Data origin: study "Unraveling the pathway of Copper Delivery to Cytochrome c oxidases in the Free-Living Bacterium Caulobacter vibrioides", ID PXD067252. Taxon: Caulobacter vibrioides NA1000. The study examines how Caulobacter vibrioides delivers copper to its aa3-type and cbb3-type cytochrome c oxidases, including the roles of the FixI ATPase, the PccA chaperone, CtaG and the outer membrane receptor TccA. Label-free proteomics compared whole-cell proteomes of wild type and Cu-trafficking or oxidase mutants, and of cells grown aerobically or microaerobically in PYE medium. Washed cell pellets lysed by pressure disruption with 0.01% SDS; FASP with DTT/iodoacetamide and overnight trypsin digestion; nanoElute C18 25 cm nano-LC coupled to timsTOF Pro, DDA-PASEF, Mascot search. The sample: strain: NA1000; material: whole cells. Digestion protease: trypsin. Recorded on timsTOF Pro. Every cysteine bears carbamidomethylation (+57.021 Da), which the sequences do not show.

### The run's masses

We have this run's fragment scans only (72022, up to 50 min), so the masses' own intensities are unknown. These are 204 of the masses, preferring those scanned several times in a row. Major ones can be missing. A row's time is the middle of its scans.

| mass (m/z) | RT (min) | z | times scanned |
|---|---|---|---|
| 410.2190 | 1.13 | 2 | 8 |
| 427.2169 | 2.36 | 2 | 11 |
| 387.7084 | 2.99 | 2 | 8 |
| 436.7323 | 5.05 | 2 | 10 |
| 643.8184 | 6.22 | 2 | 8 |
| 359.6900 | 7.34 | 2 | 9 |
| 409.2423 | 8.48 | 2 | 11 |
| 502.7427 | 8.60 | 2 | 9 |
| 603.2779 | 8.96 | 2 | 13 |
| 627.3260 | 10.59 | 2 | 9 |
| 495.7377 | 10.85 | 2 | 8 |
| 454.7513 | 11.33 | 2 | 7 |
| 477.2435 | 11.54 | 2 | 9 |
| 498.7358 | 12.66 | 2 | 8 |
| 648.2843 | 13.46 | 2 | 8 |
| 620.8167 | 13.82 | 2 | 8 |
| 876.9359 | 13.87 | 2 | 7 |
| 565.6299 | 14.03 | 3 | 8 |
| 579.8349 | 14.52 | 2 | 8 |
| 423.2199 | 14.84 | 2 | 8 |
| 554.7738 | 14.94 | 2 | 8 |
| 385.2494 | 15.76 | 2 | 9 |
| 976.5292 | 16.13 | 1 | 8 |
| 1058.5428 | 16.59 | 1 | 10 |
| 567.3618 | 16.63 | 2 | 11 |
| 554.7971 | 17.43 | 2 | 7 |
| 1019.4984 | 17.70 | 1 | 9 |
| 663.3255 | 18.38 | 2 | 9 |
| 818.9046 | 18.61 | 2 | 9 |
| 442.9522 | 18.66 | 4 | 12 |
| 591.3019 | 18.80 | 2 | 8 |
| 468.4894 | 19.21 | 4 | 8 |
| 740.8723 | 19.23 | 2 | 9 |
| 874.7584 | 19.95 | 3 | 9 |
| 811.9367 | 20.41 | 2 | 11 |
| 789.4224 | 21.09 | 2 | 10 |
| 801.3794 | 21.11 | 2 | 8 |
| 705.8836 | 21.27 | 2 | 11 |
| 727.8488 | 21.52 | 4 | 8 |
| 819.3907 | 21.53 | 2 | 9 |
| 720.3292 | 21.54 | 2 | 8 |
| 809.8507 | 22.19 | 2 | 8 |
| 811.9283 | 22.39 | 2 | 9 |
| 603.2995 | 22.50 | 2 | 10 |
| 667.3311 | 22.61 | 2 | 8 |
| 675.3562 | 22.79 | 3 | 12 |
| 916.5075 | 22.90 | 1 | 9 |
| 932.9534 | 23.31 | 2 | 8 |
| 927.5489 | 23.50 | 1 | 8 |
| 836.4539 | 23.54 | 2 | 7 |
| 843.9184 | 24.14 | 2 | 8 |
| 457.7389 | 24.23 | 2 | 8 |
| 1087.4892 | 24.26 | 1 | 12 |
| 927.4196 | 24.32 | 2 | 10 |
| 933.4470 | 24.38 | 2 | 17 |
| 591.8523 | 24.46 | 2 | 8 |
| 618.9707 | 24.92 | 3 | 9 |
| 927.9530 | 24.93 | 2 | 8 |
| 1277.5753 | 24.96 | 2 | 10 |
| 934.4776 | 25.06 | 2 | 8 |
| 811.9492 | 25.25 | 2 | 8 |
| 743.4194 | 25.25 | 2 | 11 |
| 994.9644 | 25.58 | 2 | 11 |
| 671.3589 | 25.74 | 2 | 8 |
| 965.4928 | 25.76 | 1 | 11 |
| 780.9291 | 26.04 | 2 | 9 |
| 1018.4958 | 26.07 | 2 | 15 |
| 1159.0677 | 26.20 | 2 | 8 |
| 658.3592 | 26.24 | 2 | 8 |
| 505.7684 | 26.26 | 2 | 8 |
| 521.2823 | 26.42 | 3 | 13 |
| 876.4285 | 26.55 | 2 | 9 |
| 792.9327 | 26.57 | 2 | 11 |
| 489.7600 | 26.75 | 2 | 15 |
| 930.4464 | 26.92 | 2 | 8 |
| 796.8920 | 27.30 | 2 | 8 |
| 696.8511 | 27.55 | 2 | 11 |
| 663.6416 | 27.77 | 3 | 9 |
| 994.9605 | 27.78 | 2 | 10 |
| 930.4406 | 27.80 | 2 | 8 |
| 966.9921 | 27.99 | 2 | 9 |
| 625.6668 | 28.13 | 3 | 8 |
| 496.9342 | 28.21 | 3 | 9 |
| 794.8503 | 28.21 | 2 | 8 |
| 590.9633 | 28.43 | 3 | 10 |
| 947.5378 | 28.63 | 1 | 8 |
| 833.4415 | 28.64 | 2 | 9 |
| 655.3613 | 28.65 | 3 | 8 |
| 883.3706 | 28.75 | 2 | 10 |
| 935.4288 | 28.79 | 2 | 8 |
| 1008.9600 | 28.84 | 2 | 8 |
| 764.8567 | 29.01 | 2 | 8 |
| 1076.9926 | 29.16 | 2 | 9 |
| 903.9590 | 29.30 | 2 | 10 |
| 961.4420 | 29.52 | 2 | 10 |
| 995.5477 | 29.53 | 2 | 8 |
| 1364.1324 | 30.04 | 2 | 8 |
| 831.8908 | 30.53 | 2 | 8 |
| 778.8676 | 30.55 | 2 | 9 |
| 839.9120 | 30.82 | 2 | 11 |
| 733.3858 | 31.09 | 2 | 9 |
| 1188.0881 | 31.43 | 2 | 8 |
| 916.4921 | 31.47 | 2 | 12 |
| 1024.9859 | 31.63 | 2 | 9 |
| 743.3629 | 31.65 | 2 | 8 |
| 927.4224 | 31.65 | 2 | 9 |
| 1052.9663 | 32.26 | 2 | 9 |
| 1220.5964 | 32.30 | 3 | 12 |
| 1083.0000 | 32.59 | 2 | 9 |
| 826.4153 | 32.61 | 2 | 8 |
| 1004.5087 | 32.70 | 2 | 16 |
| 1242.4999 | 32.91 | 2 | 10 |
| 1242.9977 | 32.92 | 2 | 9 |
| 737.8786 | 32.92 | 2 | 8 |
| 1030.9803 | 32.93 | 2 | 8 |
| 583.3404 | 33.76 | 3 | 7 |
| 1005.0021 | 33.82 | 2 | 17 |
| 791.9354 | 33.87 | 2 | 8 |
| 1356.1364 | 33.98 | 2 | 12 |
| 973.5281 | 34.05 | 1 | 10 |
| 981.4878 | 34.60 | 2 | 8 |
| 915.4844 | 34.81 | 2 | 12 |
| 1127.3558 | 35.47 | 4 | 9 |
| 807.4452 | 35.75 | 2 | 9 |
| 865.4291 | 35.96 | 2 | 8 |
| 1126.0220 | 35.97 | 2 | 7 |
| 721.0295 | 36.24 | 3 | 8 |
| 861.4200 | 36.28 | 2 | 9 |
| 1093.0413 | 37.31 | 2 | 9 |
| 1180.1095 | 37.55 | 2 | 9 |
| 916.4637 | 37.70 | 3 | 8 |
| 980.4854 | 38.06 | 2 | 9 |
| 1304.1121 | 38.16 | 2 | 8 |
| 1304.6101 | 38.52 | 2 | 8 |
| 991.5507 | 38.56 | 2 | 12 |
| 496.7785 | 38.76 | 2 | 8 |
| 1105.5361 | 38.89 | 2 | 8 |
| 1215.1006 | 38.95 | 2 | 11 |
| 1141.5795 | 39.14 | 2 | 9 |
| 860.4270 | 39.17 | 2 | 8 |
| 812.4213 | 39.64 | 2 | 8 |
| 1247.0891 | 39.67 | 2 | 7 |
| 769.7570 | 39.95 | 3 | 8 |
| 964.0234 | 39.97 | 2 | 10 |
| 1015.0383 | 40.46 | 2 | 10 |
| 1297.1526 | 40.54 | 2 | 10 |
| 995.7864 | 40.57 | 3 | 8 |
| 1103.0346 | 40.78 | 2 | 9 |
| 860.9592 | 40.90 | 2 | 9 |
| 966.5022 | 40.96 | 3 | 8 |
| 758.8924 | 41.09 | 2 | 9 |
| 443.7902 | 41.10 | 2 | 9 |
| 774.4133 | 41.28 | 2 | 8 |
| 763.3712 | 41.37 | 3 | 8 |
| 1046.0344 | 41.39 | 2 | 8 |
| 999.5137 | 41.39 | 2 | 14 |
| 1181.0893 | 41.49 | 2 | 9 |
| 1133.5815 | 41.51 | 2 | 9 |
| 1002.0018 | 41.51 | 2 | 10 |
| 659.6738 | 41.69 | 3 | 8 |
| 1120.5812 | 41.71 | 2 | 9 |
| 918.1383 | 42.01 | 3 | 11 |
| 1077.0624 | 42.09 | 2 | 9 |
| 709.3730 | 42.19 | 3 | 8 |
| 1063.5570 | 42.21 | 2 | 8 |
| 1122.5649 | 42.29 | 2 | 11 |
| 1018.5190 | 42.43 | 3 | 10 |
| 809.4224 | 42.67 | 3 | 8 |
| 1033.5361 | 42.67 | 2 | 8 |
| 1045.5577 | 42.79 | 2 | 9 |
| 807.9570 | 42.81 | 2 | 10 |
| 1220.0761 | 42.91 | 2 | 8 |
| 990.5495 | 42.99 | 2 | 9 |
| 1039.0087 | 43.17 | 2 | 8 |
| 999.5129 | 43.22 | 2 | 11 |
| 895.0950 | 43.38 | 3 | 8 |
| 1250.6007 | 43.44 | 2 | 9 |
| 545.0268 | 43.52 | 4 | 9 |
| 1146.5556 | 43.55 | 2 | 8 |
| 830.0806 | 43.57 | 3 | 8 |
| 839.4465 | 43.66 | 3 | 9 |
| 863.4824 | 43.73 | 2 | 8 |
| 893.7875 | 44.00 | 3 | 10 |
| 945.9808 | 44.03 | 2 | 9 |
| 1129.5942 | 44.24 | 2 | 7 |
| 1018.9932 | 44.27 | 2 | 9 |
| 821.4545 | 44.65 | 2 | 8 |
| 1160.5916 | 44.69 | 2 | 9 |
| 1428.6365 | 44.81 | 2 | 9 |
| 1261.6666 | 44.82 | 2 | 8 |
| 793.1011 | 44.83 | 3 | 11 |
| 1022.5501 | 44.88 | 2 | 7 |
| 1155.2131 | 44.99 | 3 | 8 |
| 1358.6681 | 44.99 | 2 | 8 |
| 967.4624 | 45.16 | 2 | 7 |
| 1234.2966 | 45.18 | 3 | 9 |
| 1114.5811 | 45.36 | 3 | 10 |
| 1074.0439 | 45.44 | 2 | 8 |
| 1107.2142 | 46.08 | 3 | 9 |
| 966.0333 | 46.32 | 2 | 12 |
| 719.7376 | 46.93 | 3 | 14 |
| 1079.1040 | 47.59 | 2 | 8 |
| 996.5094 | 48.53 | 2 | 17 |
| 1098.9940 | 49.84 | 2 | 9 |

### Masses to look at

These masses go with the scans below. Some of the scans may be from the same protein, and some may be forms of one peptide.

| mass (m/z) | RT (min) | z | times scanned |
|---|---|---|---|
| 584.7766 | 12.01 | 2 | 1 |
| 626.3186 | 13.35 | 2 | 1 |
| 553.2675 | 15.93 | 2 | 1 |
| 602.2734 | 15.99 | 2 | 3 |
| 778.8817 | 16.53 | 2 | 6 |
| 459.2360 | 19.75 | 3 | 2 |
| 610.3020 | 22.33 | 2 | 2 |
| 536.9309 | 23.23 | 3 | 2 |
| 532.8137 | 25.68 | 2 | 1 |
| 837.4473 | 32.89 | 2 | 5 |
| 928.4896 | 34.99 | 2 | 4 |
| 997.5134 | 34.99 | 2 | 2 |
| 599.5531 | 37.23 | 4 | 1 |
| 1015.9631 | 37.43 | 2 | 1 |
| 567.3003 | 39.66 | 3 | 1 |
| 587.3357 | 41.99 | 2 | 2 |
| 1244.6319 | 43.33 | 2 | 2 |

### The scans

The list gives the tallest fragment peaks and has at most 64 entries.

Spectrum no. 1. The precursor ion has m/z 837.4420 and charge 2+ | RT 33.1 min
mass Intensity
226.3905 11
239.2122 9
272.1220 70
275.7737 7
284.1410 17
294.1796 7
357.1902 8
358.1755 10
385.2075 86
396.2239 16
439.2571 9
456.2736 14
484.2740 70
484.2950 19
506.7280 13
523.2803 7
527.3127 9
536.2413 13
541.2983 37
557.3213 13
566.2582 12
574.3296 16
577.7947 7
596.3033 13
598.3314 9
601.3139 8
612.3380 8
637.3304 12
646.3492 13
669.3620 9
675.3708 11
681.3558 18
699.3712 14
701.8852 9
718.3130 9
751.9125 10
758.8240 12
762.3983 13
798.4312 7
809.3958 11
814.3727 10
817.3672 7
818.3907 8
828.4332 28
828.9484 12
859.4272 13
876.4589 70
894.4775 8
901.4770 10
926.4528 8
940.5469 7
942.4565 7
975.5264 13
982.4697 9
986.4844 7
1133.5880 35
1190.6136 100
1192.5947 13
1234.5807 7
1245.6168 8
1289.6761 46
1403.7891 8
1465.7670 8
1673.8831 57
Labelled peaks: 574.3296 y5, 675.3708 y6, 762.3983 y7, 876.4589 y8, 975.5264 y9, 1133.5880 y11, 1190.6136 y12, 1289.6761 y13, 701.8852 y14(2+), 272.1220 b3, 385.2075 b4, 484.2740 b5, 541.2983 b6, 598.3314 b7, 699.3712 b8, 798.4312 b9, 859.4272 y8-NH3, 523.2803 b6-H2O, 681.3558 b8-H2O, 894.4775 b10-H2O, 982.4697 b11-NH3, 828.4332 p-H2O(2+), 1673.8831 p
Peptide call: DGVLVGGTVNSTTQIGR
Match confidence: 99%
Alternative assignments: n/a
Protein: TonB-dependent receptor (CCNA_01189, A0A0H3C7B9)

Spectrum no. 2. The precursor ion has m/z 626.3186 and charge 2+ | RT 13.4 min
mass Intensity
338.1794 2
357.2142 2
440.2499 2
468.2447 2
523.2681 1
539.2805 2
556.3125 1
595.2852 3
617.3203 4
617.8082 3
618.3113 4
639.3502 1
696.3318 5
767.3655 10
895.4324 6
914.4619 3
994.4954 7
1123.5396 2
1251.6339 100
Labelled peaks: 338.1794 y2, 595.2852 y4, 696.3318 y5, 767.3655 y6, 895.4324 y7, 994.4954 y8, 1123.5396 y9, 357.2142 b3, 556.3125 b5, 914.4619 b8, 468.2447 b4-NH3, 539.2805 b5-NH3, 639.3502 b6-H2O, 617.3203 p-H2O(2+), 617.8082 p-NH3(2+), 1251.6339 p, 618.3113 p-NH3(2+) 13C
Peptide call: KEVQATQEYR
Match confidence: 99%
Alternative assignments: n/a
Protein: DUF4112 domain-containing protein (CCNA_02461, A0A0H3CAQ1)

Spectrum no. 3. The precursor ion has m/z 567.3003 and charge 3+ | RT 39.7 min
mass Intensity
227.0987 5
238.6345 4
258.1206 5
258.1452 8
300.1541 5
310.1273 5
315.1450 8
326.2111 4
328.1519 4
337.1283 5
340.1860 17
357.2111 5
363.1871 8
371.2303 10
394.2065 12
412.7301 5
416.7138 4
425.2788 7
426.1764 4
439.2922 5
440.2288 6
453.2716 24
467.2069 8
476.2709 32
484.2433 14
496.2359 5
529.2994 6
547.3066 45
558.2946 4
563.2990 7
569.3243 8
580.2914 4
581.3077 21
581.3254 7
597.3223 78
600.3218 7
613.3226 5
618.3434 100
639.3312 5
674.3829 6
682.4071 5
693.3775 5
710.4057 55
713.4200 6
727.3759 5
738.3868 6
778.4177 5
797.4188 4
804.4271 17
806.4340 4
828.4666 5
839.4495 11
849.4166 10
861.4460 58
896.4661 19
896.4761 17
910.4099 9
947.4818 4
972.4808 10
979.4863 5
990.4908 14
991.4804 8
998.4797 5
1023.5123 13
Labelled peaks: 363.1871 y3, 476.2709 y4, 547.3066 y5, 618.3434 y6, 804.4271 y7, 861.4460 y8, 990.4908 y9, 258.1452 b2, 484.2433 b4, 597.3223 b5, 710.4057 b6, 839.4495 b7, 896.4761 b8, 529.2994 y5-H2O, 394.2065 y7-NH3(2+), 972.4808 y9-H2O, 600.3218 y11-NH3(2+), 467.2069 b4-NH3, 580.2914 b5-NH3, 693.3775 b6-NH3, 440.2288 b8-NH3(2+), 300.1541 internal-LEG, 315.1450 internal-GWA, 340.1860 internal-PEI, 453.2716 internal-PEIL, 639.3312 internal-PEILEG
Peptide call: KEPEILEGWAALSEK
Match confidence: 99%
Alternative assignments: n/a
Protein: Isoleucine--tRNA ligase (ileS, Q9AAA5)

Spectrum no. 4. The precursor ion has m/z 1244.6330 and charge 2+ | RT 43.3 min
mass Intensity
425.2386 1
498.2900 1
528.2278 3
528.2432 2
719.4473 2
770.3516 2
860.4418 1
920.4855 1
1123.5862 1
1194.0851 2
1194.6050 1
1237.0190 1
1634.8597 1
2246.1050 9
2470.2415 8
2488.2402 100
Labelled peaks: 719.4473 y7, 2246.1050 y21, 770.3516 b7, 2488.2402 p
Peptide call: EIPDTVDPDGAYYPHVALFAGLK
Match confidence: 60%
Alternative assignments: anything else (confidence 40%)
Protein: Isoleucine--tRNA ligase (ileS, Q9AAA5), if the peptide is right

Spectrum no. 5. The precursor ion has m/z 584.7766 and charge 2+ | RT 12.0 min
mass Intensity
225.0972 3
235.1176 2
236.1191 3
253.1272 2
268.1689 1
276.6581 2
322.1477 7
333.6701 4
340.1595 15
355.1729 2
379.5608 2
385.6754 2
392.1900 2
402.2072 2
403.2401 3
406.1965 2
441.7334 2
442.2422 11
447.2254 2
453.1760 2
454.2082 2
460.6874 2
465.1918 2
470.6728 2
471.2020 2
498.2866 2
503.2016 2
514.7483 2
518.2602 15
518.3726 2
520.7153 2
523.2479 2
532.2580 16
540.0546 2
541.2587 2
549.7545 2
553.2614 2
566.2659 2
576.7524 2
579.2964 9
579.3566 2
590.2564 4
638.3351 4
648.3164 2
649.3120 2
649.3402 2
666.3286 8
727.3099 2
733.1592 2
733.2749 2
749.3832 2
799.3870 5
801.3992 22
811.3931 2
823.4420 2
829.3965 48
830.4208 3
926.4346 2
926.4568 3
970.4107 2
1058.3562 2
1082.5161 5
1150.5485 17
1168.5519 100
Labelled peaks: 340.1595 y3, 590.2564 y5, 727.3099 y6, 442.2422 b4, 579.2964 b5, 666.3286 b6, 333.6701 b6(2+), 829.3965 b7, 926.4568 b8, 532.2580 b9(2+), 225.0972 y2-H2O, 322.1477 y3-H2O, 648.3164 b6-H2O, 649.3120 b6-NH3, 811.3931 b7-H2O, 406.1965 b7-H2O(2+), 523.2479 b9-H2O(2+), 638.3351 a6, 801.3992 a7, 1168.5519 p
Peptide call: GRVEHSYPHS
Match confidence: 99%
Alternative assignments: n/a
Protein: Isoleucine--tRNA ligase (ileS, Q9AAA5)

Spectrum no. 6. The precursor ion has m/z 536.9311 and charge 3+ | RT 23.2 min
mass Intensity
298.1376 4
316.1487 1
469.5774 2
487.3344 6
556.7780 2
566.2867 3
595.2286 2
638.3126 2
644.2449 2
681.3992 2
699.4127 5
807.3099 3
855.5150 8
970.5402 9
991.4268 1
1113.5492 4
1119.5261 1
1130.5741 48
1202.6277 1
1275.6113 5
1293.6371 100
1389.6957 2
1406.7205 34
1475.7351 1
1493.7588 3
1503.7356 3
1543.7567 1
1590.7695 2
Labelled peaks: 487.3344 y4, 699.4127 y6, 855.5150 y7, 970.5402 y8, 1130.5741 y9, 1293.6371 y10, 1406.7205 y11, 469.5774 y11(3+), 1493.7588 y12, 316.1487 b3, 681.3992 y6-H2O, 1113.5492 y9-NH3, 556.7780 y9-H2O(2+), 638.3126 y10-H2O(2+), 1389.6957 y11-NH3, 1475.7351 y12-H2O, 298.1376 b3-H2O, 595.2286 internal-YCDR
Peptide call: DSLYCDRPDALKR
Match confidence: 99%
Alternative assignments: n/a
Protein: Isoleucine--tRNA ligase (ileS, Q9AAA5)

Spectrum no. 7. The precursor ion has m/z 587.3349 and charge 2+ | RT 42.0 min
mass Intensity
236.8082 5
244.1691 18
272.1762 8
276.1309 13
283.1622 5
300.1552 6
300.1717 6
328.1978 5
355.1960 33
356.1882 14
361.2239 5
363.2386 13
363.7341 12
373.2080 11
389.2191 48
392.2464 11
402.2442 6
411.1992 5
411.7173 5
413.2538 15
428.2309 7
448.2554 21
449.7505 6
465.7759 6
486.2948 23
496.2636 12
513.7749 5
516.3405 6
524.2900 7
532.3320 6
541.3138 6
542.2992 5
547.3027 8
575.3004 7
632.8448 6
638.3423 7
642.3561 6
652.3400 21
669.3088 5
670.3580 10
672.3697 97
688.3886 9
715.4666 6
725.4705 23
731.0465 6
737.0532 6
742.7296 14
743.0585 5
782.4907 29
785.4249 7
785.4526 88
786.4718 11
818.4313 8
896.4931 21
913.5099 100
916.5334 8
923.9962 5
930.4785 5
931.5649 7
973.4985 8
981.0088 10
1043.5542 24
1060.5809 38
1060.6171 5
Labelled peaks: 244.1691 y2, 373.2080 y3, 486.2948 y4, 672.3697 y5, 785.4526 y6, 913.5099 y7, 1060.5809 y8, 389.2191 b3, 688.3886 b5, 355.1960 y3-H2O, 356.1882 y3-NH3, 896.4931 y7-NH3, 448.2554 y7-H2O(2+), 1043.5542 y8-NH3, 670.3580 b5-H2O, 361.2239 a3, 272.1762 internal-IW-CO, 300.1717 internal-IW, 413.2538 internal-IWI, 428.2309 internal-QIW, 541.3138 internal-QIWI, 542.2992 internal-IWIE, 575.3004 internal-FQIW
Peptide call: IFQIWIEPK
Match confidence: 99%
Alternative assignments: n/a
Protein: Pirin-like protein CC_1473 (CC_1473, P58113)

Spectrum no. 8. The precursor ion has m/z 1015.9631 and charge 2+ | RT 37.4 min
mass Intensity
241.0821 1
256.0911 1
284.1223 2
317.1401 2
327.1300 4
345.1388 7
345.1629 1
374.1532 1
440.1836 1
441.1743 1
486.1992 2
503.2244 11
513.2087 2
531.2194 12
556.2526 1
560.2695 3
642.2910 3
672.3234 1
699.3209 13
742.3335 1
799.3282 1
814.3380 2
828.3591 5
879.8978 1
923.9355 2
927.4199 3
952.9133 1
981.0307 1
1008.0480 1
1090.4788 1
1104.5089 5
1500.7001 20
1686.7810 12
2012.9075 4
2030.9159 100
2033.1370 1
Labelled peaks: 642.2910 y5, 828.3591 y7, 1104.5089 y9, 1500.7001 y13, 1686.7810 y14, 345.1388 b4, 531.2194 b5, 699.3209 b7, 814.3380 b8, 927.4199 b9, 1090.4788 b10, 742.3335 y13-NH3(2+), 256.0911 b3-H2O, 327.1300 b4-H2O, 513.2087 b5-H2O, 503.2244 a5, 2030.9159 p, 284.1223 internal-PAD, 560.2695 internal-PADLY
Peptide call: ADSAWPADLYLEGSDQHR
Match confidence: 90%
Alternative assignments: n/a
Protein: Isoleucine--tRNA ligase (ileS, Q9AAA5)

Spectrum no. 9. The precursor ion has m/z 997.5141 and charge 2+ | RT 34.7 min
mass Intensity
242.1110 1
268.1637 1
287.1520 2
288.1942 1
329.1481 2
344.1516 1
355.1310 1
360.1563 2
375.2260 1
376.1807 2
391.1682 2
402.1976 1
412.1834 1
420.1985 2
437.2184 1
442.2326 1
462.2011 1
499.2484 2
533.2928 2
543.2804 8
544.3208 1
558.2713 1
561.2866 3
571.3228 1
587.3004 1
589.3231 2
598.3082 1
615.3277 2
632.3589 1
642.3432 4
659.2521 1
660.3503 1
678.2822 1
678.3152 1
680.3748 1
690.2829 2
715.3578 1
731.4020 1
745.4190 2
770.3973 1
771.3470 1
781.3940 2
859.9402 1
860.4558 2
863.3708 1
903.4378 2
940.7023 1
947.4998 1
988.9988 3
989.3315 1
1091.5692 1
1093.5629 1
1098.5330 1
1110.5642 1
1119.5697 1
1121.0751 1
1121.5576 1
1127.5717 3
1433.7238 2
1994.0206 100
Labelled peaks: 375.2260 y3, 589.3231 y5, 745.4190 y6, 1091.5692 y10, 1433.7238 y14, 859.9402 y17(2+), 561.2866 b6, 660.3503 b7, 731.4020 b8, 903.4378 b10, 329.1481 b4-H2O, 543.2804 b6-H2O, 642.3432 b7-H2O, 770.3973 b9-H2O, 533.2928 a6, 632.3589 a7, 988.9988 p-NH3(2+), 1994.0206 p
Peptide call: TSSATLVAGDAGAFRVDEVK
Match confidence: 90%
Alternative assignments: n/a
Protein: Isoleucine--tRNA ligase (ileS, Q9AAA5)

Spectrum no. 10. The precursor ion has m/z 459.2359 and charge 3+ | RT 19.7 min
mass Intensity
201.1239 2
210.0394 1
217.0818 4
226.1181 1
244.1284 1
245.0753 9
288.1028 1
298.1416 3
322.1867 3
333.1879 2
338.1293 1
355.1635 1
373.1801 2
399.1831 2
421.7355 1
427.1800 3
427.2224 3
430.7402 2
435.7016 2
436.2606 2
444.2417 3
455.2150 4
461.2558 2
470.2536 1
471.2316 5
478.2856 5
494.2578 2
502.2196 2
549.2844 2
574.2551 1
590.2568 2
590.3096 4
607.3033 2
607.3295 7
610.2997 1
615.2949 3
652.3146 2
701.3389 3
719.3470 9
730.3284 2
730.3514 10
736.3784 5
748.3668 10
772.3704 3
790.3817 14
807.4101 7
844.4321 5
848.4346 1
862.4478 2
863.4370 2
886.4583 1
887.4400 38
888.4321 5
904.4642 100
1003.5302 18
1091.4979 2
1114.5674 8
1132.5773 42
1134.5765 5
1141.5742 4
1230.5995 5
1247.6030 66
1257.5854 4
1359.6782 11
Labelled peaks: 478.2856 y3, 607.3295 y4, 736.3784 y5, 807.4101 y6, 904.4642 y7, 1003.5302 y8, 1132.5773 y9, 1247.6030 y10, 244.1284 b2, 461.2558 y3-NH3, 590.3096 y4-NH3, 719.3470 y5-NH3, 790.3817 y6-NH3, 886.4583 y7-H2O, 887.4400 y7-NH3, 1114.5674 y9-H2O, 615.2949 y10-H2O(2+), 226.1181 b2-H2O, 355.1635 b3-H2O, 455.2150 b4-NH3, 217.0818 internal-DE-CO, 245.0753 internal-DE, 298.1416 internal-PAE, 427.1800 internal-PAEE, 730.3514 internal-PAEEFR
Peptide call: KDEVPAEEFRR
Match confidence: 99%
Alternative assignments: n/a
Protein: Isoleucine--tRNA ligase (ileS, Q9AAA5)

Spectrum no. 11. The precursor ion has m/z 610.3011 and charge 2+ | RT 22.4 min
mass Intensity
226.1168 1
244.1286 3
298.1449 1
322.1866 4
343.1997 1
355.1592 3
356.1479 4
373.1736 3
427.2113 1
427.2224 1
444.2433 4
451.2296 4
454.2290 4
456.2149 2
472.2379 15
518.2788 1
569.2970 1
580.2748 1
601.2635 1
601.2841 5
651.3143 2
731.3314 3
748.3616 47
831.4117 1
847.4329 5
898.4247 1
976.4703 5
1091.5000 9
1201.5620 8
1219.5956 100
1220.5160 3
Against scan 10, the neutral mass is about 156.10 Da lighter. Shared peaks include scan 10's b2. Moved by the same mass: that scan's y3 to 322.1866 (y2 here), y4 to 451.2296 (y3 here), y5 to 580.2748 (y4 here), y6 to 651.3143 (y5 here), y7 to 748.3616 (y6 here).
Labelled peaks: 322.1866 y2, 451.2296 y3, 580.2748 y4, 651.3143 y5, 748.3616 y6, 847.4329 y7, 976.4703 y8, 1091.5000 y9, 244.1286 b2, 373.1736 b3, 472.2379 b4, 569.2970 b5, 898.4247 b8, 731.3314 y6-NH3, 226.1168 b2-H2O, 355.1592 b3-H2O, 356.1479 b3-NH3, 454.2290 b4-H2O, 444.2433 a4, 1219.5956 p
Peptide call: KDEVPAEEFR
Match confidence: 99%
Alternative assignments: n/a
Protein: Isoleucine--tRNA ligase (ileS, Q9AAA5)

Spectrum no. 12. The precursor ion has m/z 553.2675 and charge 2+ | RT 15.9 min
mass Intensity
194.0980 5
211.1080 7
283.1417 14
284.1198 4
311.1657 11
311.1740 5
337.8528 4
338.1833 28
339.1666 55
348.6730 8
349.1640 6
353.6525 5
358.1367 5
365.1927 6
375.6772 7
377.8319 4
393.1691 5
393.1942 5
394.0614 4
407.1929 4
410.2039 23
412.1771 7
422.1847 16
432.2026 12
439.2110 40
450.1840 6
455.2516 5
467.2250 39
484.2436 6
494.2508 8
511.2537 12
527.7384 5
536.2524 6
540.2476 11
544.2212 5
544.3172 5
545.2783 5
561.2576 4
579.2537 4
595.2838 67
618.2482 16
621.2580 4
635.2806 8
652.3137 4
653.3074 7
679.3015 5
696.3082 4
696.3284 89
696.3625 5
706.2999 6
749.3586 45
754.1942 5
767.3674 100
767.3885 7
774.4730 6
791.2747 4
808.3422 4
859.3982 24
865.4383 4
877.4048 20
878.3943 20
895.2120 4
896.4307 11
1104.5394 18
Relative to scan 2, the neutral mass is about 146.10 Da lighter. Shared peaks include scan 2's y2, y4, y5 and y6. Shifted by that mass: scan 2's b3 to 211.1080 (b2 here), b5 to 410.2039 (b4 here).
Labelled peaks: 338.1833 y2, 467.2250 y3, 595.2838 y4, 696.3284 y5, 348.6730 y5(2+), 767.3674 y6, 211.1080 b2, 339.1666 b3, 410.2039 b4, 511.2537 b5, 679.3015 y5-NH3, 749.3586 y6-H2O, 375.6772 y6-NH3(2+), 878.3943 y7-NH3, 439.2110 y7-H2O(2+), 311.1740 a3
Peptide call: [Glu->pyro-Glu]-EVQATQEYR
Match confidence: 75%
Alternative assignments: anything else (confidence 25%)
Protein: DUF4112 domain-containing protein (CCNA_02461, A0A0H3CAQ1), if the peptide is right

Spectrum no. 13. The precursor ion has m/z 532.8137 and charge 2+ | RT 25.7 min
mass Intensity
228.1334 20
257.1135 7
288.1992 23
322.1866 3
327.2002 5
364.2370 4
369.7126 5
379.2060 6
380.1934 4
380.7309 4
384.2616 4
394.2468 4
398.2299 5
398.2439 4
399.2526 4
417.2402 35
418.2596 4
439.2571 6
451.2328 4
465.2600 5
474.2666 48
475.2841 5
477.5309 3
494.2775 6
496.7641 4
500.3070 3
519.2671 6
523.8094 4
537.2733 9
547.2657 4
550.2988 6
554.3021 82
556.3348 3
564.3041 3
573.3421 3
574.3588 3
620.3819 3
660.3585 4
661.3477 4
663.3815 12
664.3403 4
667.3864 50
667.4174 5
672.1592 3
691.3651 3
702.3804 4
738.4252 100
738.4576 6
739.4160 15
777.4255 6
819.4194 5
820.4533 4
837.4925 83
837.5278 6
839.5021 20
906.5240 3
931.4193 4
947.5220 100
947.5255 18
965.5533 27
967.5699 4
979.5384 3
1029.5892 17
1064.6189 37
Labelled peaks: 288.1992 y2, 417.2402 y3, 554.3021 y4, 667.3864 y5, 738.4252 y6, 369.7126 y6(2+), 837.4925 y7, 965.5533 y8, 228.1334 b2, 327.2002 b3, 398.2439 b4, 777.4255 b7, 537.2733 y4-NH3, 820.4533 y7-NH3, 947.5255 y8-H2O, 474.2666 y8-H2O(2+), 523.8094 p-H2O(2+), 1064.6189 p, 322.1866 internal-ALH, 380.1934 internal-LHE
Peptide call: VQVALHELR
Match confidence: 99%
Alternative assignments: n/a
Protein: Uncharacterized protein (CCNA_03724, A0A0H3CFR8)

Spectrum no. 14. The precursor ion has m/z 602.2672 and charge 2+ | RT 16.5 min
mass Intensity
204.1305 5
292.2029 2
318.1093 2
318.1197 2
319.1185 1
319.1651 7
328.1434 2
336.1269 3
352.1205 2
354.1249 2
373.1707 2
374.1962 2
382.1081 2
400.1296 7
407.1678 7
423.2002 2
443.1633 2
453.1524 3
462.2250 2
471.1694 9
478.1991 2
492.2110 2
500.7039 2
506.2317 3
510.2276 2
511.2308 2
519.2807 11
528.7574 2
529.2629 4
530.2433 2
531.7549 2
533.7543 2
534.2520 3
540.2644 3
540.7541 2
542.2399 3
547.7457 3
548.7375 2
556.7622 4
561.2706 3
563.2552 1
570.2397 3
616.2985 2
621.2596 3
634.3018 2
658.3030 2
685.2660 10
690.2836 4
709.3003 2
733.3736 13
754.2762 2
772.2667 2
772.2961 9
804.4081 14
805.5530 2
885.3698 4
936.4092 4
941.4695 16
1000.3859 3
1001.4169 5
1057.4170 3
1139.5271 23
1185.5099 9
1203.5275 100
Labelled peaks: 204.1305 y2, 319.1651 y3, 519.2807 y5, 634.3018 y6, 733.3736 y7, 804.4081 y8, 941.4695 y9, 528.7574 y10(2+), 400.1296 b3, 471.1694 b4, 570.2397 b5, 685.2660 b6, 772.2961 b7, 885.3698 b8, 1000.3859 b9, 500.7039 b9(2+), 1057.4170 b10, 616.2985 y6-H2O, 462.2250 y9-H2O(2+), 407.1678 b4-CH4SO, 453.1524 b4-H2O, 621.2596 b6-CH4SO, 754.2762 b7-H2O, 936.4092 b9-CH4SO, 542.2399 a5, 1203.5275 p, 373.1707 internal-AVDS, 423.2002 internal-DHAV
Peptide call: M[Oxidation]DHAVDSLDGK
Match confidence: 99%
Alternative assignments: n/a
Protein: Isoleucine--tRNA ligase (ileS, Q9AAA5)

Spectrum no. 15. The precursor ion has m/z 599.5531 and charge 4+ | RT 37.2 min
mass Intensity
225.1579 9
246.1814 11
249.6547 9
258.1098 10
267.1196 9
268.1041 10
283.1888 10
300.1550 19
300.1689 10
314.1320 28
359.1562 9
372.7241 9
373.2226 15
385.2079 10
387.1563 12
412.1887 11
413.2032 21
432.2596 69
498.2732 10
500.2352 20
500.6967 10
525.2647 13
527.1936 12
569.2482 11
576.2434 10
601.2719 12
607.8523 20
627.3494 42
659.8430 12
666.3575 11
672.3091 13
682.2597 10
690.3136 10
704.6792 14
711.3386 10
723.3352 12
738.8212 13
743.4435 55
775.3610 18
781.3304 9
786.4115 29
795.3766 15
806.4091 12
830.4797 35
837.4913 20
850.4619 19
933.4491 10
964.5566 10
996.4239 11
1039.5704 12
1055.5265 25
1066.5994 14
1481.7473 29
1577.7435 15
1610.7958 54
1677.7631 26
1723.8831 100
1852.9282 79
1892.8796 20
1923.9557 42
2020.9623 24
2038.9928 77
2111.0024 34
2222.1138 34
Labelled peaks: 246.1814 y2, 432.2596 y3, 743.4435 y6, 830.4797 y7, 1066.5994 y9, 659.8430 y11(2+), 1481.7473 y12, 1610.7958 y13, 1723.8831 y14, 1852.9282 y15, 1923.9557 y16, 2038.9928 y17, 1055.5265 y18(2+), 672.3091 b7, 2020.9623 y17-H2O, 525.2647 b6-H2O, 258.1098 internal-ADA, 300.1550 internal-LAD, 300.1689 internal-IW, 385.2079 internal-VSPT, 498.2732 internal-PTIW
Peptide call: TALADAEIEYHDHVSPTIWVK
Match confidence: 99%
Alternative assignments: n/a
Protein: Isoleucine--tRNA ligase (ileS, Q9AAA5)

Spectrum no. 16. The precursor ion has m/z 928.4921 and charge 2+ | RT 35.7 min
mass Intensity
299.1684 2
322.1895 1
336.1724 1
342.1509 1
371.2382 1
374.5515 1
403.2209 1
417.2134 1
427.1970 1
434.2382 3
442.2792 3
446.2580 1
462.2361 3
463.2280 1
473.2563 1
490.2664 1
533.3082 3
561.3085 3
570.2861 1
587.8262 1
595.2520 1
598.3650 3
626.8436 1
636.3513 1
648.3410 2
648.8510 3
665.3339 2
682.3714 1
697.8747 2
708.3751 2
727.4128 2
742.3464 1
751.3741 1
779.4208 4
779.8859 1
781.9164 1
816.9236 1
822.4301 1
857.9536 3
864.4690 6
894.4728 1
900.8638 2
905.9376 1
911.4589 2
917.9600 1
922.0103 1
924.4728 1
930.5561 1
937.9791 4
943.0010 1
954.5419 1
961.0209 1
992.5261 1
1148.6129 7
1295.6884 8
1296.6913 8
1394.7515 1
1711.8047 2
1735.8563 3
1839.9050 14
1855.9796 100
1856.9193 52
Labelled peaks: 371.2382 y3, 442.2792 y4, 598.3650 y6, 727.4128 y7, 864.4690 y8, 1148.6129 y12, 1295.6884 y13, 648.3410 y13(2+), 1394.7515 y14, 697.8747 y14(2+), 779.4208 y15(2+), 299.1684 b4, 462.2361 b5, 561.3085 b6, 708.3751 b7, 822.4301 b9, 992.5261 b11, 434.2382 a5, 533.3082 a6, 1855.9796 p, 1296.6913 y13 13C
Peptide call: AAGVYVFGGGIHEGVAPVR
Match confidence: 99%
Alternative assignments: n/a
Protein: Transcription initiation protein (CCNA_02311, A0A0H3C9H9)

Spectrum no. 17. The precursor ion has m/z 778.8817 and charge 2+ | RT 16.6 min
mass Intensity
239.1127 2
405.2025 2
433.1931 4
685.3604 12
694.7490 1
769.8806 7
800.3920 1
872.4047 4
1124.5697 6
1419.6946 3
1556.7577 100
Labelled peaks: 685.3604 y6, 800.3920 y7, 1124.5697 y10, 1419.6946 y13, 239.1127 b2, 433.1931 b4, 872.4047 b8, 769.8806 p-H2O(2+), 1556.7577 p
Peptide call: HTGHPLNDPEVNAR
Match confidence: 90%
Alternative assignments: n/a
Protein: Isoleucine--tRNA ligase (ileS, Q9AAA5)

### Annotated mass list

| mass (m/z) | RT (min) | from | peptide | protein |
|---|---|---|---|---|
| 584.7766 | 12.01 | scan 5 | GRVEHSYPHS | ileS |
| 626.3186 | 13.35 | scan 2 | KEVQATQEYR | DUF4112 domain-containing protein (A0A0H3CAQ1) |
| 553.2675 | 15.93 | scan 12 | [Glu->pyro-Glu]-EVQATQEYR (uncertain) | DUF4112 domain-containing protein (A0A0H3CAQ1), if the peptide is right |
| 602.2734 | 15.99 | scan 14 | M[Oxidation]DHAVDSLDGK | ileS |
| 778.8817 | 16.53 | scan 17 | HTGHPLNDPEVNAR | ileS |
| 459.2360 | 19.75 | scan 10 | KDEVPAEEFRR | ileS |
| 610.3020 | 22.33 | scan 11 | KDEVPAEEFR | ileS |
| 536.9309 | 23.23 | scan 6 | DSLYCDRPDALKR | ileS |
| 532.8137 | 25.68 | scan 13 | VQVALHELR | Uncharacterized protein (A0A0H3CFR8) |
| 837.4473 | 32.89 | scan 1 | DGVLVGGTVNSTTQIGR | TonB-dependent receptor (A0A0H3C7B9) |
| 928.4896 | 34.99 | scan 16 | AAGVYVFGGGIHEGVAPVR | Transcription initiation protein (A0A0H3C9H9) |
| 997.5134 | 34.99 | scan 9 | TSSATLVAGDAGAFRVDEVK | ileS |
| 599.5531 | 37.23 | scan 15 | TALADAEIEYHDHVSPTIWVK | ileS |
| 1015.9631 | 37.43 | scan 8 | ADSAWPADLYLEGSDQHR | ileS |
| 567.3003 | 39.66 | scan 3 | KEPEILEGWAALSEK | ileS |
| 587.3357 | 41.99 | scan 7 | IFQIWIEPK | CC_1473 |
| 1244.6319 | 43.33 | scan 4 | EIPDTVDPDGAYYPHVALFAGLK (uncertain) | ileS, if the peptide is right |

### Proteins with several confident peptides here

- Scans 3, 5, 6, 8, 9, 10, 11, 14, 15 and 17: 10 peptides of Isoleucine--tRNA ligase (ileS, Q9AAA5). These scans cover residues 31-45, 129-139, 208-228, 431-440, 459-469, 522-535, 590-607, 773-785 and 901-920 of its 969 residues. Scan 4 may belong here too.